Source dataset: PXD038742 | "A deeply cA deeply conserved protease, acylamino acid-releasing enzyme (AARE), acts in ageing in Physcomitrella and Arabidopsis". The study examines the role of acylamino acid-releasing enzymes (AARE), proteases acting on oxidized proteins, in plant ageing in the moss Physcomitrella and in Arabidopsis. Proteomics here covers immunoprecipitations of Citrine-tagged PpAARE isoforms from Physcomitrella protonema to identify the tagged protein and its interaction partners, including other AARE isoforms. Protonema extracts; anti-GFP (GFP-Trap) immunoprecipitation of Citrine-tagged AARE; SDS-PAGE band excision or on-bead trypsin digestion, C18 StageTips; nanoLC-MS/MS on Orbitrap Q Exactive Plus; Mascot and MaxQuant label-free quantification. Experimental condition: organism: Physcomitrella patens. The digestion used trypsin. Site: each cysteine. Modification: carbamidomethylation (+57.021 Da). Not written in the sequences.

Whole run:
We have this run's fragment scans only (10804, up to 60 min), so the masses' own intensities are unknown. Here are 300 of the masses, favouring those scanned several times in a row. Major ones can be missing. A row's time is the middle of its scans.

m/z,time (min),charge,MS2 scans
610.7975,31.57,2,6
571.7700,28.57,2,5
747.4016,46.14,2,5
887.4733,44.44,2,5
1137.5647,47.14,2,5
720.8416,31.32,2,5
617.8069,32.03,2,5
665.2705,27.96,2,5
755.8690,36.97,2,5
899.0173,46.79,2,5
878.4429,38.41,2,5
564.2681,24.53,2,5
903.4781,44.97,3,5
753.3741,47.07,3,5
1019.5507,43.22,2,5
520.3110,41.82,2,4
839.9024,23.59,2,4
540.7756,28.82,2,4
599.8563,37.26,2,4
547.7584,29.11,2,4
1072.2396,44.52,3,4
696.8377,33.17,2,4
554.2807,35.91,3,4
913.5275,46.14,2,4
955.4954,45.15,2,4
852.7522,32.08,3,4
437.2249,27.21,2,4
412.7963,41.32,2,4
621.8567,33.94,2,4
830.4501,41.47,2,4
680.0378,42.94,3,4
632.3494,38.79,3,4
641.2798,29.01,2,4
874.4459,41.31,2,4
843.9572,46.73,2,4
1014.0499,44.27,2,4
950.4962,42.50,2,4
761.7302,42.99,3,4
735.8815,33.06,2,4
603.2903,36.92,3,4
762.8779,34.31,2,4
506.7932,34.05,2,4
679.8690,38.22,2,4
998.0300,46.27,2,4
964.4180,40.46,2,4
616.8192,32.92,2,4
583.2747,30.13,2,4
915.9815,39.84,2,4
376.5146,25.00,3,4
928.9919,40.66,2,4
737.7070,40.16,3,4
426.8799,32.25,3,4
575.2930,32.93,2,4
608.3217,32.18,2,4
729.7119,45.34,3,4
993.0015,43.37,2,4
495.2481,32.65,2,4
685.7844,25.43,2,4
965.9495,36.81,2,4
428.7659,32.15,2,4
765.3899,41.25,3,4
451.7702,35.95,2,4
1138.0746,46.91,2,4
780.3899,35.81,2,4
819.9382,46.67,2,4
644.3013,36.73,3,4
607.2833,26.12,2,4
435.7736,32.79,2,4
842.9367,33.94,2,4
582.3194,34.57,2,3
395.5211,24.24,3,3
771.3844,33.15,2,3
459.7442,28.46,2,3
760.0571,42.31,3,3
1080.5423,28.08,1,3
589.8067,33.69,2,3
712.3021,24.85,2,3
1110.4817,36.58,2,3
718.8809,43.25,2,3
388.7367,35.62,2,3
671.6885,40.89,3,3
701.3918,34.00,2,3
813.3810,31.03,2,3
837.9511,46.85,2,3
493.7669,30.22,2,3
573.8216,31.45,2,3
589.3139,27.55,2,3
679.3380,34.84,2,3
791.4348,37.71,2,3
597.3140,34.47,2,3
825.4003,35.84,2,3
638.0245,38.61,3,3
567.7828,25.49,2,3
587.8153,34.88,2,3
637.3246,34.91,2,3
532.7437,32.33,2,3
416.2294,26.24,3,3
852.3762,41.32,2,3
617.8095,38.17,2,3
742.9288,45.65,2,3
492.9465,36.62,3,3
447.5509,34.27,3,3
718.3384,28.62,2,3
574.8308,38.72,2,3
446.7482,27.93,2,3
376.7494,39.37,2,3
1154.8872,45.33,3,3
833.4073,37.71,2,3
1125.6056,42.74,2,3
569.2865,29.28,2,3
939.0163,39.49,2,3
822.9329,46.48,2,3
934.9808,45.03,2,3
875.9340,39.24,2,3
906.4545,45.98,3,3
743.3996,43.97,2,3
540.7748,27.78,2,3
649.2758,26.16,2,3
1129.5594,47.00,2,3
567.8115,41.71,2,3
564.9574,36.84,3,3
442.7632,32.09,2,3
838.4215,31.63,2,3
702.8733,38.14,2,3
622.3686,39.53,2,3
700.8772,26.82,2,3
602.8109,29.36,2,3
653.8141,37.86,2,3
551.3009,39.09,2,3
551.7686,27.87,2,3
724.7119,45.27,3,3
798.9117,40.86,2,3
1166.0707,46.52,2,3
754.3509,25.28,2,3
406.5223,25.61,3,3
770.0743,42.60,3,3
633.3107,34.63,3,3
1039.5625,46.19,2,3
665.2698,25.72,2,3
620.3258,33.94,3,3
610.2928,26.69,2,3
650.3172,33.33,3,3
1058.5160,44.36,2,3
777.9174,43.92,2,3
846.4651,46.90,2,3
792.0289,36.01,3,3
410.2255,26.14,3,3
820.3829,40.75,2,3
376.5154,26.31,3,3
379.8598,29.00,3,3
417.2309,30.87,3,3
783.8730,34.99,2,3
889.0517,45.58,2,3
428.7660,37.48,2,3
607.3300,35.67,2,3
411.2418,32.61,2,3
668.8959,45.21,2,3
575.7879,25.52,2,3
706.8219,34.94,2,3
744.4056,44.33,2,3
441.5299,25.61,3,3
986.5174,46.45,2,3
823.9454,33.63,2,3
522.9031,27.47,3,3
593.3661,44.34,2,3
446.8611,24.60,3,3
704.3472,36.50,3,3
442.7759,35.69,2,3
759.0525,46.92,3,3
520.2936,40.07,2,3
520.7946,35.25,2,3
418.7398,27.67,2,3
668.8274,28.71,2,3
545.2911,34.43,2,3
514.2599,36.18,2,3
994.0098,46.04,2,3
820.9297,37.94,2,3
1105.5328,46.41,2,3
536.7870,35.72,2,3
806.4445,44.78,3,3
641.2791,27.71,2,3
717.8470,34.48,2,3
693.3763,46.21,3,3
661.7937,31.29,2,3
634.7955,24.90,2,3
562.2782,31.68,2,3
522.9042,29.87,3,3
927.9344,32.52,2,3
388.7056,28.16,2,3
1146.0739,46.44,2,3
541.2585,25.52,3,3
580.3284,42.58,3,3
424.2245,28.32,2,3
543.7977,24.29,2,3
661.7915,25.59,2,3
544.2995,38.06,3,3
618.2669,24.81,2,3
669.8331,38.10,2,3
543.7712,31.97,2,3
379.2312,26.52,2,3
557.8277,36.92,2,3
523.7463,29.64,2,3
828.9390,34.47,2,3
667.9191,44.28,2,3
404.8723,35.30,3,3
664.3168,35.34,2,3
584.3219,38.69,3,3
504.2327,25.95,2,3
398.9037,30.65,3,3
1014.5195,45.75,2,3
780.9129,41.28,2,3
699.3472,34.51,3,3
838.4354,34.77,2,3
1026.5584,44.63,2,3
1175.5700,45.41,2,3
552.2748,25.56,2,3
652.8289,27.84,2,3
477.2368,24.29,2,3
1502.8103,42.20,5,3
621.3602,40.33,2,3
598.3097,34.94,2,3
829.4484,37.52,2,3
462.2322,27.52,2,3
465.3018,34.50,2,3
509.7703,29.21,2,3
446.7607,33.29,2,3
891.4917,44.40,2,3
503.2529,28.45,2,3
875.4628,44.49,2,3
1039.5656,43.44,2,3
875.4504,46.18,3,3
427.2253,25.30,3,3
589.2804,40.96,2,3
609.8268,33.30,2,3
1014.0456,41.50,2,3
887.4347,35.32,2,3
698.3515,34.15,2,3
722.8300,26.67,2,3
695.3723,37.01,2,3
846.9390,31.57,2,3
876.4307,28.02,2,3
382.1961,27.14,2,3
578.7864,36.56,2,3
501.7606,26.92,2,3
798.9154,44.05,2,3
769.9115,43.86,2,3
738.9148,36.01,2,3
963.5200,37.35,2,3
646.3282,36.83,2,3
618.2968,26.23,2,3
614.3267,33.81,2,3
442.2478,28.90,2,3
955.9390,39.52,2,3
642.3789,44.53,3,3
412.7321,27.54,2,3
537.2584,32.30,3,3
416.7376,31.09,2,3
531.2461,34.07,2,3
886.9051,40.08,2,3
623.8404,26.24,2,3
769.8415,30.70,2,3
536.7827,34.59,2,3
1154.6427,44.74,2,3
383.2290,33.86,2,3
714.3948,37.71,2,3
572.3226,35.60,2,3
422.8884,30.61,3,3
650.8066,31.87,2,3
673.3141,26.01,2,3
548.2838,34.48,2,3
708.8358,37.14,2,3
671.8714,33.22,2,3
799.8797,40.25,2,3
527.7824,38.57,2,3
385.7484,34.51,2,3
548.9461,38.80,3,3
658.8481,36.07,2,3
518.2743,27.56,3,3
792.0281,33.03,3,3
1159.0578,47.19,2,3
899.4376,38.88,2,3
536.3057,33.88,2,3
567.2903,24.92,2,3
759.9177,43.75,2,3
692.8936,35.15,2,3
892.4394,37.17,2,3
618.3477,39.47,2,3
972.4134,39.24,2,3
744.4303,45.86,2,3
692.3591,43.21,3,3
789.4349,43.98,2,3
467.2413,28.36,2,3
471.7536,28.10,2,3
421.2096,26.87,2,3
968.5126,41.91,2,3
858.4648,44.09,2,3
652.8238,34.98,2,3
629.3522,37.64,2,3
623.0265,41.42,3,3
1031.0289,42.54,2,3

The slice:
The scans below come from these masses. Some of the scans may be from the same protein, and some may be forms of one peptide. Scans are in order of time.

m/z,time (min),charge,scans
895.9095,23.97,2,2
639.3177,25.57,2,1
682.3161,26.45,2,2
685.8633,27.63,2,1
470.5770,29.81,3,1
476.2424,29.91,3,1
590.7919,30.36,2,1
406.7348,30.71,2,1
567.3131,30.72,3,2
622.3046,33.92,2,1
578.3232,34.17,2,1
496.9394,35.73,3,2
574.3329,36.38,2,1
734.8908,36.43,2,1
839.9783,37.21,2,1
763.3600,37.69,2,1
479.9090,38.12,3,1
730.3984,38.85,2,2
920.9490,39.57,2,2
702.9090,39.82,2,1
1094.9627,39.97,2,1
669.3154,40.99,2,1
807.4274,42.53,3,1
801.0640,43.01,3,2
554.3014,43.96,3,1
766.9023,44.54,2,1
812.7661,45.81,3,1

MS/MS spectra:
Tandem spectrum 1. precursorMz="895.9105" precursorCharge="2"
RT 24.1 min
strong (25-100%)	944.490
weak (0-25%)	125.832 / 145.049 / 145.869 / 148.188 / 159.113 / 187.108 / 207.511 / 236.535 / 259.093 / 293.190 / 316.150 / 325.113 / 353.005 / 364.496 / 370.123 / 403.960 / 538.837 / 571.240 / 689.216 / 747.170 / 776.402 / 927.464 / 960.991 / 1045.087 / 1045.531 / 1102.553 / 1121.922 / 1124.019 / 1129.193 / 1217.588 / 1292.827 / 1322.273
Peak labels: 159.113 a2, 187.108 b2, 259.093 internal EE, 316.150 b3, 776.402 y7, 927.464 y9-NH3, 944.490 y9, 1045.531 y10, 1102.553 y11, 1217.588 y12
Peptide call: SVEEEDGTPASSGNQKR, probability 90%
Protein: phospholipid:diacylglycerol acyltransferase (LOC112275614, A0A2K1L2C7, Physcomitrium patens)

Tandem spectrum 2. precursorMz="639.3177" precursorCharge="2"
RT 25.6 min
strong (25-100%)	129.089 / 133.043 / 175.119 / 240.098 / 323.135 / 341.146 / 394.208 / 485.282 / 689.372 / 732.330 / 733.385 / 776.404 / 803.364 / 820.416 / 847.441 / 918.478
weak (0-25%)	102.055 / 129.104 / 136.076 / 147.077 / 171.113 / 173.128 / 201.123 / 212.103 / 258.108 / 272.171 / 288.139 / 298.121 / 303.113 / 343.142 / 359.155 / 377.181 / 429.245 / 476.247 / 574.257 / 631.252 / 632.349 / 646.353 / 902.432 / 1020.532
Peak labels: 102.055 a1, 129.104 y1-H2O, 240.098 b2-H2O, 258.108 b2, 341.146 b3-H2O, 359.155 b3, 476.247 y4, 646.353 y6, 733.385 y7, 820.416 y8, 1020.532 y10
Peptide call: EQTVSSGLNQSK, probability 99%
Protein: alanine transaminase (LOC112287353, A0A2K1JYI1, Physcomitrium patens)

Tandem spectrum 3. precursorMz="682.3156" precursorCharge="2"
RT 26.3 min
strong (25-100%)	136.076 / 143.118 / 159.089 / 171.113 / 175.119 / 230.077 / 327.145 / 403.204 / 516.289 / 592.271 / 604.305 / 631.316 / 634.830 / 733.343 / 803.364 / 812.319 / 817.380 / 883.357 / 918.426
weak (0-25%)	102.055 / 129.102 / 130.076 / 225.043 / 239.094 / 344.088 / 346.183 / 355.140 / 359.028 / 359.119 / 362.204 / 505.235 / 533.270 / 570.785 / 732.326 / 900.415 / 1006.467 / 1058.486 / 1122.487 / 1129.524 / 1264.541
Peak labels: 102.055 imm(E), 143.118 a2, 171.113 b2, 175.119 y1, 346.183 y3, 403.204 y4, 516.289 y5, 631.316 y6, 817.380 y8, 900.415 y9-H2O, 918.426 y9, 1058.486 y11-CH4SO, 1122.487 y11, 1129.524 y12-CH4SO
Peptide call: VAAGM[Oxidation]TGEDIGGNR, probability 99%
Protein: phospholipid:diacylglycerol acyltransferase (LOC112275614, A0A2K1L2C7, Physcomitrium patens)

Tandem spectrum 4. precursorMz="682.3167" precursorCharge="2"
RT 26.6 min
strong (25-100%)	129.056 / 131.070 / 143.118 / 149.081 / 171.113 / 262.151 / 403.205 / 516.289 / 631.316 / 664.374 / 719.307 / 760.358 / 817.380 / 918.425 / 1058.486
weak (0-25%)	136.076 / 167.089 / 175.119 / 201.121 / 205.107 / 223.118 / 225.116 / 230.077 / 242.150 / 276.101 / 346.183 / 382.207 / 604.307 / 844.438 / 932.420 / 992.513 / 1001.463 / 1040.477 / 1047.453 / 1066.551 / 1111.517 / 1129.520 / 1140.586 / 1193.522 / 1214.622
Same precursor as scan 3 and at about the same time. Shared peaks include that scan's b2, y1, y3, y4, y5, y6, y8 and y9.
Peak labels: 143.118 a2, 171.113 b2, 175.119 y1, 242.150 b3, 276.101 internal AGM[Oxidation], 346.183 y3, 382.207 b5-CH4SO, 403.205 y4, 516.289 y5, 631.316 y6, 760.358 y7, 817.380 y8, 918.425 y9, 1001.463 y10-CH4SO, 1047.453 y10-H2O, 1058.486 y11-CH4SO, 1129.520 y12-CH4SO, 1193.522 y12
Peptide call: VAAGM[Oxidation]TGEDIGGNR, probability 99%
Protein: phospholipid:diacylglycerol acyltransferase (LOC112275614, A0A2K1L2C7, Physcomitrium patens)

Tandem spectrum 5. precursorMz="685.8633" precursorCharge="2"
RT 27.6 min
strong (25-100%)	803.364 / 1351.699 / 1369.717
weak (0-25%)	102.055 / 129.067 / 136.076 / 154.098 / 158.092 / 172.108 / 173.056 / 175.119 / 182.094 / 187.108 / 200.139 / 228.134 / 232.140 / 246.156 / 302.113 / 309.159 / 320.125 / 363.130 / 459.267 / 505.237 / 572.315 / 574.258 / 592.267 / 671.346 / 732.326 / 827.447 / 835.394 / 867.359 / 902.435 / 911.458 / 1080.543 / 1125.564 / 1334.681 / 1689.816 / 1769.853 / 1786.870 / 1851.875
Peak labels: 158.092 y1-NH3, 175.119 y1, 200.139 a2, 228.134 b2, 232.140 y2, 459.267 y4, 671.346 y6, 827.447 y7, 911.458 b8, 1125.564 y10-NH3, 1369.717 parent
Peptide call: QVTVDRPDVQGR as its M+1 isotope, probability 99%
Protein: AAA+ ATPase domain-containing protein (LOC112273259, A0A2K1IVC6, Physcomitrium patens)

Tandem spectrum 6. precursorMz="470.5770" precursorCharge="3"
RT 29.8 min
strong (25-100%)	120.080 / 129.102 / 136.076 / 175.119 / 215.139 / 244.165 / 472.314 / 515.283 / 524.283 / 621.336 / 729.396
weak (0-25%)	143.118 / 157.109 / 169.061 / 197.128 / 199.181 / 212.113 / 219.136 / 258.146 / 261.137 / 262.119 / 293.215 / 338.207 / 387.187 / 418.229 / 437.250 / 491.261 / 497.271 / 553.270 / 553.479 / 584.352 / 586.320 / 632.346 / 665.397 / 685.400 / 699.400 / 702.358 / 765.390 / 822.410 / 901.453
Peak labels: 120.080 imm(F), 136.076 imm(Y), 157.109 y1-H2O, 175.119 y1, 437.250 y3, 491.261 b4, 524.283 y4, 621.336 y5, 702.358 b7, 765.390 y7, 822.410 y8, 901.453 y9-H2O
Peptide call: TKFNPGGSPSYVR, probability 99%
Protein: phospholipid:diacylglycerol acyltransferase (LOC112275614, A0A2K1L2C7, Physcomitrium patens)
Another precursor seems to contribute: EILAPPSSK (2+, m/z 471.27): 418.229 y4, 515.283 y5, 586.320 y6, 699.400 y7

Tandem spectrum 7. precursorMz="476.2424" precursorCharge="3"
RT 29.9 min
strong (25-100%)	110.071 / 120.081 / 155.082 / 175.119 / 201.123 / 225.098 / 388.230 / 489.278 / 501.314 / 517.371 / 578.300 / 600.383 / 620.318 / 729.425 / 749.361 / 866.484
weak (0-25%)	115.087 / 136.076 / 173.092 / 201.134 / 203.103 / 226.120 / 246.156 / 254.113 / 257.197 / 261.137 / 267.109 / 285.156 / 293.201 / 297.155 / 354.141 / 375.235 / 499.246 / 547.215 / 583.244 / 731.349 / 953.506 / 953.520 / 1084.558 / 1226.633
Peak labels: 110.071 imm(H), 173.092 a2, 175.119 y1, 225.098 internal SH, 254.113 b3-H2O, 267.109 internal HE, 354.141 internal SHE, 388.230 y3, 501.314 y4, 578.300 y10++, 600.383 y5, 729.425 y6, 866.484 y7, 953.520 y8, 1084.558 y9, 1226.633 y11
Peptide call: EAAAMSHEVIVNR, probability 99%
Protein: phospholipid:diacylglycerol acyltransferase (LOC112275614, A0A2K1L2C7, Physcomitrium patens)

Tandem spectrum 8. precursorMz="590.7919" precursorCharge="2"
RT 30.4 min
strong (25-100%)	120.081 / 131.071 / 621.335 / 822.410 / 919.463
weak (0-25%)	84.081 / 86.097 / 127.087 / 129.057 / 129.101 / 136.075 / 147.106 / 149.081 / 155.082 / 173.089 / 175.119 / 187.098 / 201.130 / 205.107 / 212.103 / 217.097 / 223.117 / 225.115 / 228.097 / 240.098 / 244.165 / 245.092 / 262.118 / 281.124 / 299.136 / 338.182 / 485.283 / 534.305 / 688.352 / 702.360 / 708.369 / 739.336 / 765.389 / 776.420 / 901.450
Relative to scan 6, the neutral mass is about 229.14 Da lighter. Shared peaks include scan 6's y1, y5, y7 and y8. Shifted by that mass: scan 6's b4 to 262.118 (b2 here).
Peak labels: 120.081 imm(F), 127.087 internal PG-CO, 136.075 imm(Y), 155.082 internal PG, 175.119 y1, 212.103 internal NP, 245.092 b2-NH3, 262.118 b2, 299.136 internal PGGS, 621.335 y5, 708.369 y6, 765.389 y7, 822.410 y8, 901.450 y9-H2O, 919.463 y9
Peptide call: FNPGGSPSYVR, probability 99%
Protein: phospholipid:diacylglycerol acyltransferase (LOC112275614, A0A2K1L2C7, Physcomitrium patens)

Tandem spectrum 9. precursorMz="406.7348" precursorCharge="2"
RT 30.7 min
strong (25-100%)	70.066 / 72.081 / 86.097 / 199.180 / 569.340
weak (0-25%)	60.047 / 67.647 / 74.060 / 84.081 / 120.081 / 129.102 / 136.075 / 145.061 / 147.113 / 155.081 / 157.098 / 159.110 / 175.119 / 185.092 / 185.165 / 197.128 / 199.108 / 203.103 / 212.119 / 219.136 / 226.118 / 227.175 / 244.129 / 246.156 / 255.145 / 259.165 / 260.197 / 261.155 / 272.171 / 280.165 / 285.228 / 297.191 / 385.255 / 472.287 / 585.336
Peak labels: 70.066 imm(P), 72.081 imm(V), 86.097 imm(L/I), 129.102 internal GV-CO, 145.061 b2, 157.098 internal GV, 175.119 y1, 185.092 internal PS, 197.128 internal VP, 226.118 b3-H2O, 244.129 b3, 255.145 y2-NH3, 272.171 y2, 385.255 y3, 472.287 y4, 569.340 y5
Peptide call: SGVPSLPR, probability 99%
Protein: Rhodanese domain-containing protein (LOC112291749, A0A2K1JG14, Physcomitrium patens)

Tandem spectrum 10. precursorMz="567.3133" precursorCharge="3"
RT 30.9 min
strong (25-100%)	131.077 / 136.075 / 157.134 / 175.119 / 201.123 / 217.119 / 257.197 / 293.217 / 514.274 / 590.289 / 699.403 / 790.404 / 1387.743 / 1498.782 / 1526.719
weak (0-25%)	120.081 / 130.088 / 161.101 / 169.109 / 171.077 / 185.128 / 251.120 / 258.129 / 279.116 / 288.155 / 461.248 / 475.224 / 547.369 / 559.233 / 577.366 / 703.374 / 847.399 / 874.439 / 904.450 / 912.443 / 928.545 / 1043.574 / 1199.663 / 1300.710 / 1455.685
Peak labels: 130.088 y1-NH3, 157.134 a2, 185.128 b2, 201.123 y2-NH3, 699.403 y7, 928.545 y9, 1043.574 y10, 1199.663 y12, 1300.710 y13, 1387.743 y14, 1498.782 y15-NH3
Peptide call: ALQSTGVDTKPVVDAAK, probability 90%
Protein: Rhodanese domain-containing protein (LOC112291749, A0A2K1JG14, Physcomitrium patens)

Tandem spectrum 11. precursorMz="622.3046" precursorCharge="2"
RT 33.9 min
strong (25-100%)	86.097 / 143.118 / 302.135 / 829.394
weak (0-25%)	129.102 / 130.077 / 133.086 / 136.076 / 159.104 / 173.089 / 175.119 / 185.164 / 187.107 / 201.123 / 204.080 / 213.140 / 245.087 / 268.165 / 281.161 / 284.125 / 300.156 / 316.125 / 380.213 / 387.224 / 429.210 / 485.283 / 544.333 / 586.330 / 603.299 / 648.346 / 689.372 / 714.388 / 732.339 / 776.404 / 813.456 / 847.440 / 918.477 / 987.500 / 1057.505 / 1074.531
Peak labels: 86.097 imm(L/I), 175.119 y1, 187.107 b2, 284.125 b3-H2O, 302.135 b3, 603.299 y5, 732.339 y6, 829.394 y7, 1057.505 y9
Peptide call: VSDLPEGANWR, probability 99%
Protein: AAA+ ATPase domain-containing protein (LOC112273259, A0A2K1IVC6, Physcomitrium patens)

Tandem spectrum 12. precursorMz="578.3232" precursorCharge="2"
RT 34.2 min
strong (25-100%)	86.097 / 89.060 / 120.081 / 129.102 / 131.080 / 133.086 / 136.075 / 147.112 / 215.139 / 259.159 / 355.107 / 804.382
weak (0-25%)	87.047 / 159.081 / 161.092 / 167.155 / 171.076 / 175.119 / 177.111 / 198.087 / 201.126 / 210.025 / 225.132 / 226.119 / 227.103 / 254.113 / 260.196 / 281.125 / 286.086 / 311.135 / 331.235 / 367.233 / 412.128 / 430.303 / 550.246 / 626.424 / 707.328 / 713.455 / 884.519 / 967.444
Peak labels: 86.097 imm(L/I), 129.102 y1-H2O, 147.112 y1, 171.076 b2, 254.113 b3-H2O, 260.196 y2, 311.135 b4-H2O, 331.235 y3, 367.233 internal PVVA, 430.303 y4, 626.424 y6, 713.455 y7, 884.519 y9
Peptide call: [Acetyl]-AGTGNSPVVAIK, probability 99%
Protein: Uncharacterized protein (LOC112291680, A0A2K1JII2, Physcomitrium patens)

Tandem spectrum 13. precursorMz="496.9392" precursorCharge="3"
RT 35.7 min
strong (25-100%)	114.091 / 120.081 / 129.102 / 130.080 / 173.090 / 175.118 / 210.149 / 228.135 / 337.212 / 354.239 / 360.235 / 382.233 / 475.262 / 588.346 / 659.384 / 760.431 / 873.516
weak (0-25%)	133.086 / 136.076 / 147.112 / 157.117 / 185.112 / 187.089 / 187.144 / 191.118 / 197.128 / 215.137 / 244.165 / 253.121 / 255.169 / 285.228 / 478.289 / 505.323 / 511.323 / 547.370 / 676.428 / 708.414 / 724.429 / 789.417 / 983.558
Peak labels: 175.118 y1, 360.235 y3, 475.262 y4, 588.346 y5, 659.384 y6, 760.431 y7, 873.516 y8, 983.558 y9-H2O
Peptide call: DGTTLQLTAIDGKR, probability 99%
Protein: a variant or close relative of AAA+ ATPase domain-containing protein (LOC112273259, A0A2K1IVC6, Physcomitrium patens)

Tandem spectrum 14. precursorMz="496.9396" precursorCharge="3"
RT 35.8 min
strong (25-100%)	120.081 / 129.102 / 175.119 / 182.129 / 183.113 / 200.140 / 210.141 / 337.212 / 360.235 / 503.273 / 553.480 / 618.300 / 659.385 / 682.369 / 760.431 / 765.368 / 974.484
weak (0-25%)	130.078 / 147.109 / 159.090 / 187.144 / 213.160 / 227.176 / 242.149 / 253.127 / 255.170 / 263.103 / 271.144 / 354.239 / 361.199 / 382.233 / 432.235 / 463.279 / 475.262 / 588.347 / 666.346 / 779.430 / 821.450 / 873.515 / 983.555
Same precursor as scan 13 and at about the same time. The peaks in common include that scan's y1, y3, y4, y5, y6, y7 and y8.
Peak labels: 175.119 y1, 360.235 y3, 475.262 y4, 588.347 y5, 659.385 y6, 760.431 y7, 873.515 y8, 983.555 y9-H2O
Peptide call: DGTTLQLTAIDGKR, probability 99%
Protein: a variant or close relative of AAA+ ATPase domain-containing protein (LOC112273259, A0A2K1IVC6, Physcomitrium patens)
Another precursor seems to contribute: QVFDAAWR (2+, m/z 496.75): 361.199 y2, 432.235 y3, 503.273 y4, 618.300 y5, 765.368 y6

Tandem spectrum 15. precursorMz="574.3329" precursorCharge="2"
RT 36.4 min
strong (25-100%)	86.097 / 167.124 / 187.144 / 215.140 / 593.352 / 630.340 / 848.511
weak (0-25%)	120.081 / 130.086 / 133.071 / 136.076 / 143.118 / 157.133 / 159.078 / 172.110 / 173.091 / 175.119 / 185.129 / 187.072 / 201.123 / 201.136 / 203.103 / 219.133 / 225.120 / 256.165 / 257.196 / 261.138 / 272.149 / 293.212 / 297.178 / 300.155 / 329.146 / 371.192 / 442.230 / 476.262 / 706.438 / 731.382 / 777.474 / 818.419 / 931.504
Peak labels: 86.097 imm(L/I), 157.133 internal AI-CO, 159.078 a2, 175.119 y1, 185.129 internal AI, 187.072 b2, 256.165 internal AIA, 297.178 y5++, 300.155 b3, 371.192 b4, 442.230 b5, 593.352 y5, 706.438 y6, 777.474 y7, 848.511 y8
Peptide call: DAIAALPAHLR, probability 99%
Protein: Uncharacterized protein (LOC112294878, A0A2K1J577, Physcomitrium patens)
Another precursor seems to contribute: TLLSTPGMAVR (2+, m/z 573.32): 215.140 b2, 476.262 y4, 630.340 y6, 818.419 y8, 931.504 y9

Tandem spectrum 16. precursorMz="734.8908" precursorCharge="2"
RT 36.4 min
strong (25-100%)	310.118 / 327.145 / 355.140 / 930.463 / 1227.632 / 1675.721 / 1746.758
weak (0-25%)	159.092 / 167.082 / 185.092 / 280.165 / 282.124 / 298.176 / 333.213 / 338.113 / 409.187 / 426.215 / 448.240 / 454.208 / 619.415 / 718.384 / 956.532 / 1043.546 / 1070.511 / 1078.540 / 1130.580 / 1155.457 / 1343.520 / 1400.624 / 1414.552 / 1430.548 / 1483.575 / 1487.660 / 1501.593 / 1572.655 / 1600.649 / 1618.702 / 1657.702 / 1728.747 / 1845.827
Peak labels: 280.165 internal IPS-H2O, 298.176 internal IPS, 718.384 y6, 930.463 y8, 1043.546 y9, 1130.580 y10, 1227.632 y11
Peptide call: GAIPSLPDQNTISR, probability 90%
Protein: fructokinase (LOC112278449, A0A7I4CW46, Physcomitrium patens)

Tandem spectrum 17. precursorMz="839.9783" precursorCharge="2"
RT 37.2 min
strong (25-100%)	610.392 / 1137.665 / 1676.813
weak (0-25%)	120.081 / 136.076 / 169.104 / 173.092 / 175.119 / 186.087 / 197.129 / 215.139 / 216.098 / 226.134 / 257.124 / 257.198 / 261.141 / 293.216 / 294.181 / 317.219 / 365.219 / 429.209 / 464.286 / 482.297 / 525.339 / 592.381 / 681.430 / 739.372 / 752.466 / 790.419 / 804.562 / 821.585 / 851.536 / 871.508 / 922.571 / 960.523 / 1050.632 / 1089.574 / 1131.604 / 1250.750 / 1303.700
Peak labels: 173.092 b2, 186.087 internal AN, 197.129 internal PV, 216.098 internal SGA, 257.124 internal AAN, 294.181 internal PPV, 317.219 y3, 365.219 internal APPV, 429.209 b5, 464.286 internal PPVAV, 610.392 y6, 681.430 y7, 739.372 b9-H2O, 752.466 y8, 851.536 y9, 922.571 y10, 1050.632 y12, 1137.665 y13, 1250.750 y14
Peptide call: TAANALSGAAVAAPPVAVK, probability 99%
Protein: AAA+ ATPase domain-containing protein (LOC112273259, A0A2K1IVC6, Physcomitrium patens)

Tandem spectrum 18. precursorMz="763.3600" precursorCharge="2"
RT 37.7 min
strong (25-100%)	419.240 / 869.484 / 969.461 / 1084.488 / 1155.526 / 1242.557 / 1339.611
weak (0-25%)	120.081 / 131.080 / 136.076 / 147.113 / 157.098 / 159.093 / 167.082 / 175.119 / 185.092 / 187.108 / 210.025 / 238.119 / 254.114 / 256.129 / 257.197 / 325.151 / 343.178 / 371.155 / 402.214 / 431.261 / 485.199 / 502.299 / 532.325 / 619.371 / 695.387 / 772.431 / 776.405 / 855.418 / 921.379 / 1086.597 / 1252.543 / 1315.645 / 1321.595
Peak labels: 120.081 imm(F), 136.076 imm(Y), 157.098 internal SP-CO, 167.082 internal SP-H2O, 175.119 y1, 185.092 internal SP, 187.108 b2, 238.119 internal PSA-H2O, 256.129 internal PSA, 371.155 internal PSAD, 402.214 y3-NH3, 419.240 y3, 485.199 internal PSADN, 532.325 y4, 695.387 y5, 855.418 y6, 969.461 y7, 1084.488 y8, 1155.526 y9, 1242.557 y10, 1321.595 y11-H2O, 1339.611 y11
Peptide call: VSPSADNCYIPFR, probability 99%
Protein: phospholipid:diacylglycerol acyltransferase (LOC112275614, A0A2K1L2C7, Physcomitrium patens)

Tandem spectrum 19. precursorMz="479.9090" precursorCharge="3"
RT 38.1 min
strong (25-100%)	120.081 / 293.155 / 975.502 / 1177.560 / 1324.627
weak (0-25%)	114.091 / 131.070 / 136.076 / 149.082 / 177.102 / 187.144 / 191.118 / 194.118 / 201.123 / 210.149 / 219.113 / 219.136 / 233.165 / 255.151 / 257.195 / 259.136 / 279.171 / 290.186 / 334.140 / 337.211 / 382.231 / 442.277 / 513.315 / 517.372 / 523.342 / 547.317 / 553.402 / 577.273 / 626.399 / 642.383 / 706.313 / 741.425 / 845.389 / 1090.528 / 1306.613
Peak labels: 120.081 imm(F), 233.165 a2, 577.273 y4, 706.313 y5, 845.389 y6-NH3, 975.502 y7, 1090.528 y8, 1177.560 y9, 1306.613 y10-H2O, 1324.627 y10
Peptide call: IFSDLREWSER, probability 99%
Protein: phospholipid:diacylglycerol acyltransferase (LOC112275614, A0A2K1L2C7, Physcomitrium patens)
Another precursor seems to contribute: AFDLAAVPR (2+, m/z 480.27): 219.113 b2, 334.140 b3, 442.277 y4, 513.315 y5, 626.399 y6, 741.425 y7

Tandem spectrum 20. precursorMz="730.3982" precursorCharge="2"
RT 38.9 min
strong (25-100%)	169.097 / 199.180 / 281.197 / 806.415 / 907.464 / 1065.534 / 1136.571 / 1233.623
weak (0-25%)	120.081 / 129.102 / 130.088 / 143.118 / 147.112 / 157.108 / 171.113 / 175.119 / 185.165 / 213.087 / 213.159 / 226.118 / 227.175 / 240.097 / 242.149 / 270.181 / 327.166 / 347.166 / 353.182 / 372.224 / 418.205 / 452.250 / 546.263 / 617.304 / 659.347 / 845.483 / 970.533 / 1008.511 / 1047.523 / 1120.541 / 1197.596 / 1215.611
Peak labels: 120.081 imm(F), 169.097 internal PA, 199.180 a2, 226.118 internal PAG, 227.175 b2, 242.149 internal LQ, 327.166 internal PAGT, 347.166 y3, 418.205 y4, 546.263 y5, 659.347 y6, 806.415 y7, 907.464 y8, 1008.511 y9, 1047.523 y10-H2O, 1065.534 y10, 1136.571 y11, 1215.611 y12-H2O, 1233.623 y12
Peptide call: IIPAGTTFLQAGRD, probability 99%
Protein: Rhodanese domain-containing protein (LOC112291749, A0A2K1JG14, Physcomitrium patens)

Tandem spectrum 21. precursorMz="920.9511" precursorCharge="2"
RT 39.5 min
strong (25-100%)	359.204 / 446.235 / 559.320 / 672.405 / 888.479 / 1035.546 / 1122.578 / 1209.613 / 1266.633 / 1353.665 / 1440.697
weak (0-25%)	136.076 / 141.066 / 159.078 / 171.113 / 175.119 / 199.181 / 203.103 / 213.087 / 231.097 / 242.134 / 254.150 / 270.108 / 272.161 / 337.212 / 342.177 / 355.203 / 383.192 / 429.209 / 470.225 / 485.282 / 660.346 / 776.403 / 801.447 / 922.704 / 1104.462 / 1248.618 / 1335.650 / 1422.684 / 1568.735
Peak labels: 171.113 b2, 175.119 y1, 203.103 internal TE-CO, 213.087 internal TE-H2O, 231.097 internal TE, 254.150 b3-H2O, 272.161 b3, 342.177 y3-NH3, 359.204 y3, 383.192 b4-H2O, 429.209 y4-NH3, 446.235 y4, 470.225 b5-H2O, 559.320 y5, 672.405 y6, 801.447 y7, 888.479 y8, 1035.546 y9, 1122.578 y10, 1209.613 y11, 1248.618 y12-H2O, 1266.633 y12, 1335.650 y13-H2O, 1353.665 y13, 1422.684 y14-H2O, 1440.697 y14
Peptide call: LGTESSGSSFSEILSPSR, probability 99%
Protein: Rhodanese domain-containing protein (LOC112291749, A0A2K1JG14, Physcomitrium patens)

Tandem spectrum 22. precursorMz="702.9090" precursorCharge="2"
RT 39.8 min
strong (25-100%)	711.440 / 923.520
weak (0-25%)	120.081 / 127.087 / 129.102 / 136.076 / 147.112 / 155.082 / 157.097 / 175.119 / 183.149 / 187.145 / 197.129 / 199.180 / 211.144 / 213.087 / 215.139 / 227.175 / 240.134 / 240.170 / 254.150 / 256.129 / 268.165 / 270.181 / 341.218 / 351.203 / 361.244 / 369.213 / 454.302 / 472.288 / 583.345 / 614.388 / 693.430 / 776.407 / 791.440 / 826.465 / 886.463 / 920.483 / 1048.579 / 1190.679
Peak labels: 127.087 internal GP-CO, 129.102 y1-H2O, 147.112 y1, 155.082 internal GP, 157.097 internal GV, 183.149 internal PL-CO, 187.145 a2, 197.129 b2-H2O, 211.144 internal PL, 213.087 internal PD, 215.139 b2, 254.150 b3-H2O, 256.129 internal TGP, 268.165 internal GPL, 341.218 a4, 351.203 b4-H2O, 361.244 y3, 369.213 b4, 614.388 y6, 693.430 y7-H2O, 711.440 y7, 826.465 y8, 923.520 y9, 1190.679 y12
Peptide call: ITGPLPDPPGVTLK, probability 99%
Protein: phospholipid:diacylglycerol acyltransferase (LOC112275614, A0A2K1L2C7, Physcomitrium patens)

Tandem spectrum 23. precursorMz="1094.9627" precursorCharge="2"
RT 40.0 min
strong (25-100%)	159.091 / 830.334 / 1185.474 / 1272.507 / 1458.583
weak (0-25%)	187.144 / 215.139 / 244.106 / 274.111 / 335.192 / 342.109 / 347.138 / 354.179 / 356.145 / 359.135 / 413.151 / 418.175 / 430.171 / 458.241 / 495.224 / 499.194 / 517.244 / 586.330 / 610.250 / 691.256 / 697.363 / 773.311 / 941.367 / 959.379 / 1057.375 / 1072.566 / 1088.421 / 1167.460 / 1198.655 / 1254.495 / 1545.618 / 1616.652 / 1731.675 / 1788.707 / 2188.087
Peak labels: 159.091 imm(W), 187.144 a2, 215.139 b2, 244.106 internal WG, 335.192 y3, 356.145 internal PEE, 359.135 internal WGD, 430.171 internal WGDA, 458.241 b4, 495.224 y4, 610.250 y5, 691.256 internal PEEGYD, 773.311 y6, 830.334 y7, 941.367 y8-H2O, 959.379 y8, 1088.421 y9, 1167.460 y10-H2O, 1185.474 y10, 1254.495 y11-H2O, 1272.507 y11, 1458.583 y12, 1545.618 y13, 1616.652 y14, 1731.675 y15, 1788.707 y16
Peptide call: TIWGDASWSPEEGYDCSTK, probability 99%
Protein: phospholipid:diacylglycerol acyltransferase (LOC112275614, A0A2K1L2C7, Physcomitrium patens)

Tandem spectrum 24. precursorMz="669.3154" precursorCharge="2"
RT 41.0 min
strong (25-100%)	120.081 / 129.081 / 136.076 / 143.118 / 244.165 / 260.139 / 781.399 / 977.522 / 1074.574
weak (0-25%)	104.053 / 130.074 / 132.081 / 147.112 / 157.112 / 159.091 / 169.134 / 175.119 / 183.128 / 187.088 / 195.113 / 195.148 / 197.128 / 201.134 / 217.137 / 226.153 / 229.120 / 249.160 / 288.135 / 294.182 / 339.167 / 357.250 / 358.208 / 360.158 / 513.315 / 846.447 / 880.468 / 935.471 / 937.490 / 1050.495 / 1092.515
Peak labels: 104.053 imm(M), 147.112 y1, 159.091 imm(W), 226.153 y2-H2O, 244.165 y2, 260.139 a2, 288.135 b2, 357.250 y3, 935.471 y8, 1050.495 y9
Peptide call: TWDSCLSMLPK, probability 99%
Protein: phospholipid:diacylglycerol acyltransferase (LOC112275614, A0A2K1L2C7, Physcomitrium patens)

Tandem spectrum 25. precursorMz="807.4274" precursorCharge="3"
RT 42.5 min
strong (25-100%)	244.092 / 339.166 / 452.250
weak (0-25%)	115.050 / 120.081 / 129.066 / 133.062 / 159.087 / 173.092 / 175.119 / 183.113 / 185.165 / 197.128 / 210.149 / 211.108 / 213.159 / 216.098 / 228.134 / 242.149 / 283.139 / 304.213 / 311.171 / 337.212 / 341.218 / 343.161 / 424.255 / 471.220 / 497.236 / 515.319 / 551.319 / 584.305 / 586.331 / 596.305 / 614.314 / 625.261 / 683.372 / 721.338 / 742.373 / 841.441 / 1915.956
Peak labels: none
Peptide call: unassigned

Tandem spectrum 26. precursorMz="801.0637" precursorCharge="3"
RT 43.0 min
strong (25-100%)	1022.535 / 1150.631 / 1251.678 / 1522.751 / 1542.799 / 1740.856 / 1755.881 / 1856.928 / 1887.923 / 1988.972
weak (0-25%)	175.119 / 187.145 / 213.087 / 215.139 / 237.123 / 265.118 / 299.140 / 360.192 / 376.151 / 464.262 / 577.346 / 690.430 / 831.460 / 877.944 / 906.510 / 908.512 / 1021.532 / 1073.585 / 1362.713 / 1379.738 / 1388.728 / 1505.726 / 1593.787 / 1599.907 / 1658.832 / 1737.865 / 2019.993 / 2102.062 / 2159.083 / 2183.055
Peak labels: 175.119 y1, 1505.726 y13-NH3, 1522.751 y13, 1593.787 y14, 1740.856 y15, 1887.923 y16, 1988.972 y17, 2102.062 y18, 2159.083 y19
Peptide call: GGAGGLTFFAPSEERLESGLYSR, probability 90%
Protein: AAA+ ATPase domain-containing protein (LOC112273259, A0A2K1IVC6, Physcomitrium patens)

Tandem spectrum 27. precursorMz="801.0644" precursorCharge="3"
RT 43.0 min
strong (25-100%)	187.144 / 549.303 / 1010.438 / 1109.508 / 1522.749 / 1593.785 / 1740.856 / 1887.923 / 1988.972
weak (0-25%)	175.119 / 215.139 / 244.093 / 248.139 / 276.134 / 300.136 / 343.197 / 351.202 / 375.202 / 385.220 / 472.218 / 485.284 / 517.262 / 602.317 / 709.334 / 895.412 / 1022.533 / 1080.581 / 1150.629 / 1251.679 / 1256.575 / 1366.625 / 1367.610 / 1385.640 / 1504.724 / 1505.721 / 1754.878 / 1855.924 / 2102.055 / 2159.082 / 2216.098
Same precursor as scan 26 and at about the same time. Recurring here: that scan's y1, y13, y14, y15, y16, y17, y18 and y19.
Peak labels: 175.119 y1, 187.144 internal LT-CO, 215.139 internal LT, 1080.581 y9, 1505.721 y13-NH3, 1522.749 y13, 1593.785 y14, 1740.856 y15, 1887.923 y16, 1988.972 y17, 2102.055 y18, 2159.082 y19, 2216.098 y20
Peptide call: GGAGGLTFFAPSEERLESGLYSR, probability 90%
Protein: AAA+ ATPase domain-containing protein (LOC112273259, A0A2K1IVC6, Physcomitrium patens)

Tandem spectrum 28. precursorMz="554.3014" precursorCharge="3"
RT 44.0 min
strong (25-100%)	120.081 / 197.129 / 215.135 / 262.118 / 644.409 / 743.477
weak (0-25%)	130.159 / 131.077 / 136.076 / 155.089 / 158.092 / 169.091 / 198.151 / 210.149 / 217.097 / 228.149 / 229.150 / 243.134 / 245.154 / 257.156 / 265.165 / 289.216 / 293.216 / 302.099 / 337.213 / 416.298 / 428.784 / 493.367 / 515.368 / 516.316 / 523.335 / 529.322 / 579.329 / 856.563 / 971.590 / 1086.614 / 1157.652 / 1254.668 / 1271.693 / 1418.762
Peak labels: 120.081 imm(F), 243.134 b2, 262.118 internal FN, 302.099 internal ADD, 416.298 y3, 428.784 y7++, 515.368 y4, 579.329 y10++, 644.409 y5, 743.477 y6, 856.563 y7, 971.590 y8, 1086.614 y9, 1157.652 y10, 1254.668 y11-NH3, 1271.693 y11, 1418.762 y12
Peptide call: EIFNADDLVEVLRK, probability 99%
Protein: phospholipid:diacylglycerol acyltransferase (LOC112275614, A0A2K1L2C7, Physcomitrium patens)

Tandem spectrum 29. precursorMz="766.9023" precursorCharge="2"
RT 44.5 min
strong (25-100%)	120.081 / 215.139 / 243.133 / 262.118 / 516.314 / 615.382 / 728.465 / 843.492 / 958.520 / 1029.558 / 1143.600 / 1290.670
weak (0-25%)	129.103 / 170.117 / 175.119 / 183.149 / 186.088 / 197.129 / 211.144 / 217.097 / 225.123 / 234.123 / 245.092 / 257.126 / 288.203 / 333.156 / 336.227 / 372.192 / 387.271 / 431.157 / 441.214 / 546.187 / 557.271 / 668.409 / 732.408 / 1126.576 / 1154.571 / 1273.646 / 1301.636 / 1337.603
Relative to scan 28, the neutral mass is about 128.09 Da lighter. Recurring here: scan 28's b2. Shifted by that mass: scan 28's y3 to 288.203 (y2 here), y4 to 387.271 (y3 here), y5 to 516.314 (y4 here), y6 to 615.382 (y5 here), y7 to 728.465 (y6 here).
Peak labels: 120.081 imm(F), 175.119 y1, 186.088 internal NA, 215.139 a2, 225.123 b2-H2O, 234.123 internal FN-CO, 243.133 b2, 262.118 internal FN, 288.203 y2, 333.156 internal FNA, 372.192 b3-H2O, 387.271 y3, 516.314 y4, 557.271 b5-H2O, 615.382 y5, 728.465 y6, 843.492 y7, 958.520 y8, 1029.558 y9, 1126.576 y10-NH3, 1143.600 y10, 1273.646 y11-NH3, 1290.670 y11
Peptide call: EIFNADDLVEVLR, probability 99%
Protein: phospholipid:diacylglycerol acyltransferase (LOC112275614, A0A2K1L2C7, Physcomitrium patens)

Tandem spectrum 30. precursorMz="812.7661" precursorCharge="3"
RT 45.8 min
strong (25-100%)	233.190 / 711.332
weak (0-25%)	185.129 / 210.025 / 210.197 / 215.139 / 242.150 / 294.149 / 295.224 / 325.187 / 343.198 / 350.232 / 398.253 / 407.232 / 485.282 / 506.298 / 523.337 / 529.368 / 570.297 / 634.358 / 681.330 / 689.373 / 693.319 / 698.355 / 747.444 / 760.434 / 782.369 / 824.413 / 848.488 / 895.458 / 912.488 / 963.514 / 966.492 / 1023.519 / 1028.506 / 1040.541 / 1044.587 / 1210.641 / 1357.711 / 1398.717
Peak labels: 185.129 b2, 294.149 y2, 325.187 internal APGV, 343.198 internal LQT, 407.232 y3, 506.298 y4-CH4SO, 570.297 y4, 634.358 y5-CH4SO, 681.330 y5-NH3, 698.355 y5, 747.444 y6-CH4SO, 848.488 y7-CH4SO, 895.458 y7-NH3, 912.488 y7, 966.492 b10, 1023.519 y8-NH3, 1040.541 y8, 1210.641 y10, 1357.711 y11
Peptide call: AIAPGVLDNDIFGLQTLQYIM[Oxidation]K, probability 90%
Protein: phospholipid:diacylglycerol acyltransferase (LOC112275614, A0A2K1L2C7, Physcomitrium patens)

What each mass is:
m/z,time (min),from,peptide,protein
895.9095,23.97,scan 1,SVEEEDGTPASSGNQKR,phospholipid:diacylglycerol acyltransferase (A0A2K1L2C7)
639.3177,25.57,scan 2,EQTVSSGLNQSK,alanine transaminase (A0A2K1JYI1)
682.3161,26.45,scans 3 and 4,VAAGM[Oxidation]TGEDIGGNR,phospholipid:diacylglycerol acyltransferase (A0A2K1L2C7)
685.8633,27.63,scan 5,QVTVDRPDVQGR as its M+1 isotope,AAA+ ATPase domain-containing protein (A0A2K1IVC6)
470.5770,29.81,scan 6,TKFNPGGSPSYVR,phospholipid:diacylglycerol acyltransferase (A0A2K1L2C7)
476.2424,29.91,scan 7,EAAAMSHEVIVNR,phospholipid:diacylglycerol acyltransferase (A0A2K1L2C7)
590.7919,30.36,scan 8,FNPGGSPSYVR,phospholipid:diacylglycerol acyltransferase (A0A2K1L2C7)
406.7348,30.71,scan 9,SGVPSLPR,Rhodanese domain-containing protein (A0A2K1JG14)
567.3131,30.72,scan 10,ALQSTGVDTKPVVDAAK,Rhodanese domain-containing protein (A0A2K1JG14)
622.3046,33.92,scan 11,VSDLPEGANWR,AAA+ ATPase domain-containing protein (A0A2K1IVC6)
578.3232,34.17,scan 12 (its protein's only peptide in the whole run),[Acetyl]-AGTGNSPVVAIK,Uncharacterized protein (A0A2K1JII2) (rests on one peptide)
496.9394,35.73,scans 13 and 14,DGTTLQLTAIDGKR,a variant or close relative of AAA+ ATPase domain-containing protein (A0A2K1IVC6)
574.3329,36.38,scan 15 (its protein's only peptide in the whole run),DAIAALPAHLR,Uncharacterized protein (A0A2K1J577) (rests on one peptide)
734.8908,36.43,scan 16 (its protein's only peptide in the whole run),GAIPSLPDQNTISR,fructokinase (A0A7I4CW46) (rests on one peptide)
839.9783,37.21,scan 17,TAANALSGAAVAAPPVAVK,AAA+ ATPase domain-containing protein (A0A2K1IVC6)
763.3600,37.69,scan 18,VSPSADNCYIPFR,phospholipid:diacylglycerol acyltransferase (A0A2K1L2C7)
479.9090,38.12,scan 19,IFSDLREWSER,phospholipid:diacylglycerol acyltransferase (A0A2K1L2C7)
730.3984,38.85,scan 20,IIPAGTTFLQAGRD,Rhodanese domain-containing protein (A0A2K1JG14)
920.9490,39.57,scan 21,LGTESSGSSFSEILSPSR,Rhodanese domain-containing protein (A0A2K1JG14)
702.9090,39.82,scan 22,ITGPLPDPPGVTLK,phospholipid:diacylglycerol acyltransferase (A0A2K1L2C7)
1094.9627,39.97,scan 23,TIWGDASWSPEEGYDCSTK,phospholipid:diacylglycerol acyltransferase (A0A2K1L2C7)
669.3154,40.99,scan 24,TWDSCLSMLPK,phospholipid:diacylglycerol acyltransferase (A0A2K1L2C7)
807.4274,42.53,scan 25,unassigned,-
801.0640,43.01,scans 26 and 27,GGAGGLTFFAPSEERLESGLYSR,AAA+ ATPase domain-containing protein (A0A2K1IVC6)
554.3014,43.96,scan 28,EIFNADDLVEVLRK,phospholipid:diacylglycerol acyltransferase (A0A2K1L2C7)
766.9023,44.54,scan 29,EIFNADDLVEVLR,phospholipid:diacylglycerol acyltransferase (A0A2K1L2C7)
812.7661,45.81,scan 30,AIAPGVLDNDIFGLQTLQYIM[Oxidation]K,phospholipid:diacylglycerol acyltransferase (A0A2K1L2C7)

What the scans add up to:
- Scans 1, 3, 4, 6, 7, 8, 18, 19, 22, 23, 24, 28, 29 and 30: 13 peptides of phospholipid:diacylglycerol acyltransferase (LOC112275614, A0A2K1L2C7, Physcomitrium patens). These scans cover residues 9-25, 102-115, 333-354, 358-368, 372-390, 429-441, 481-494, 560-572, 615-627 and 664-688 of its 693 residues.
- Scans 5, 11, 13, 14, 17, 26 and 27: 5 peptides of AAA+ ATPase domain-containing protein (LOC112273259, A0A2K1IVC6, Physcomitrium patens) or of its close relatives.
- Scans 9, 10, 20 and 21: 4 peptides of Rhodanese domain-containing protein (LOC112291749, A0A2K1JG14, Physcomitrium patens). These scans cover residues 157-173, 268-275 and 367-398 of its 398 residues.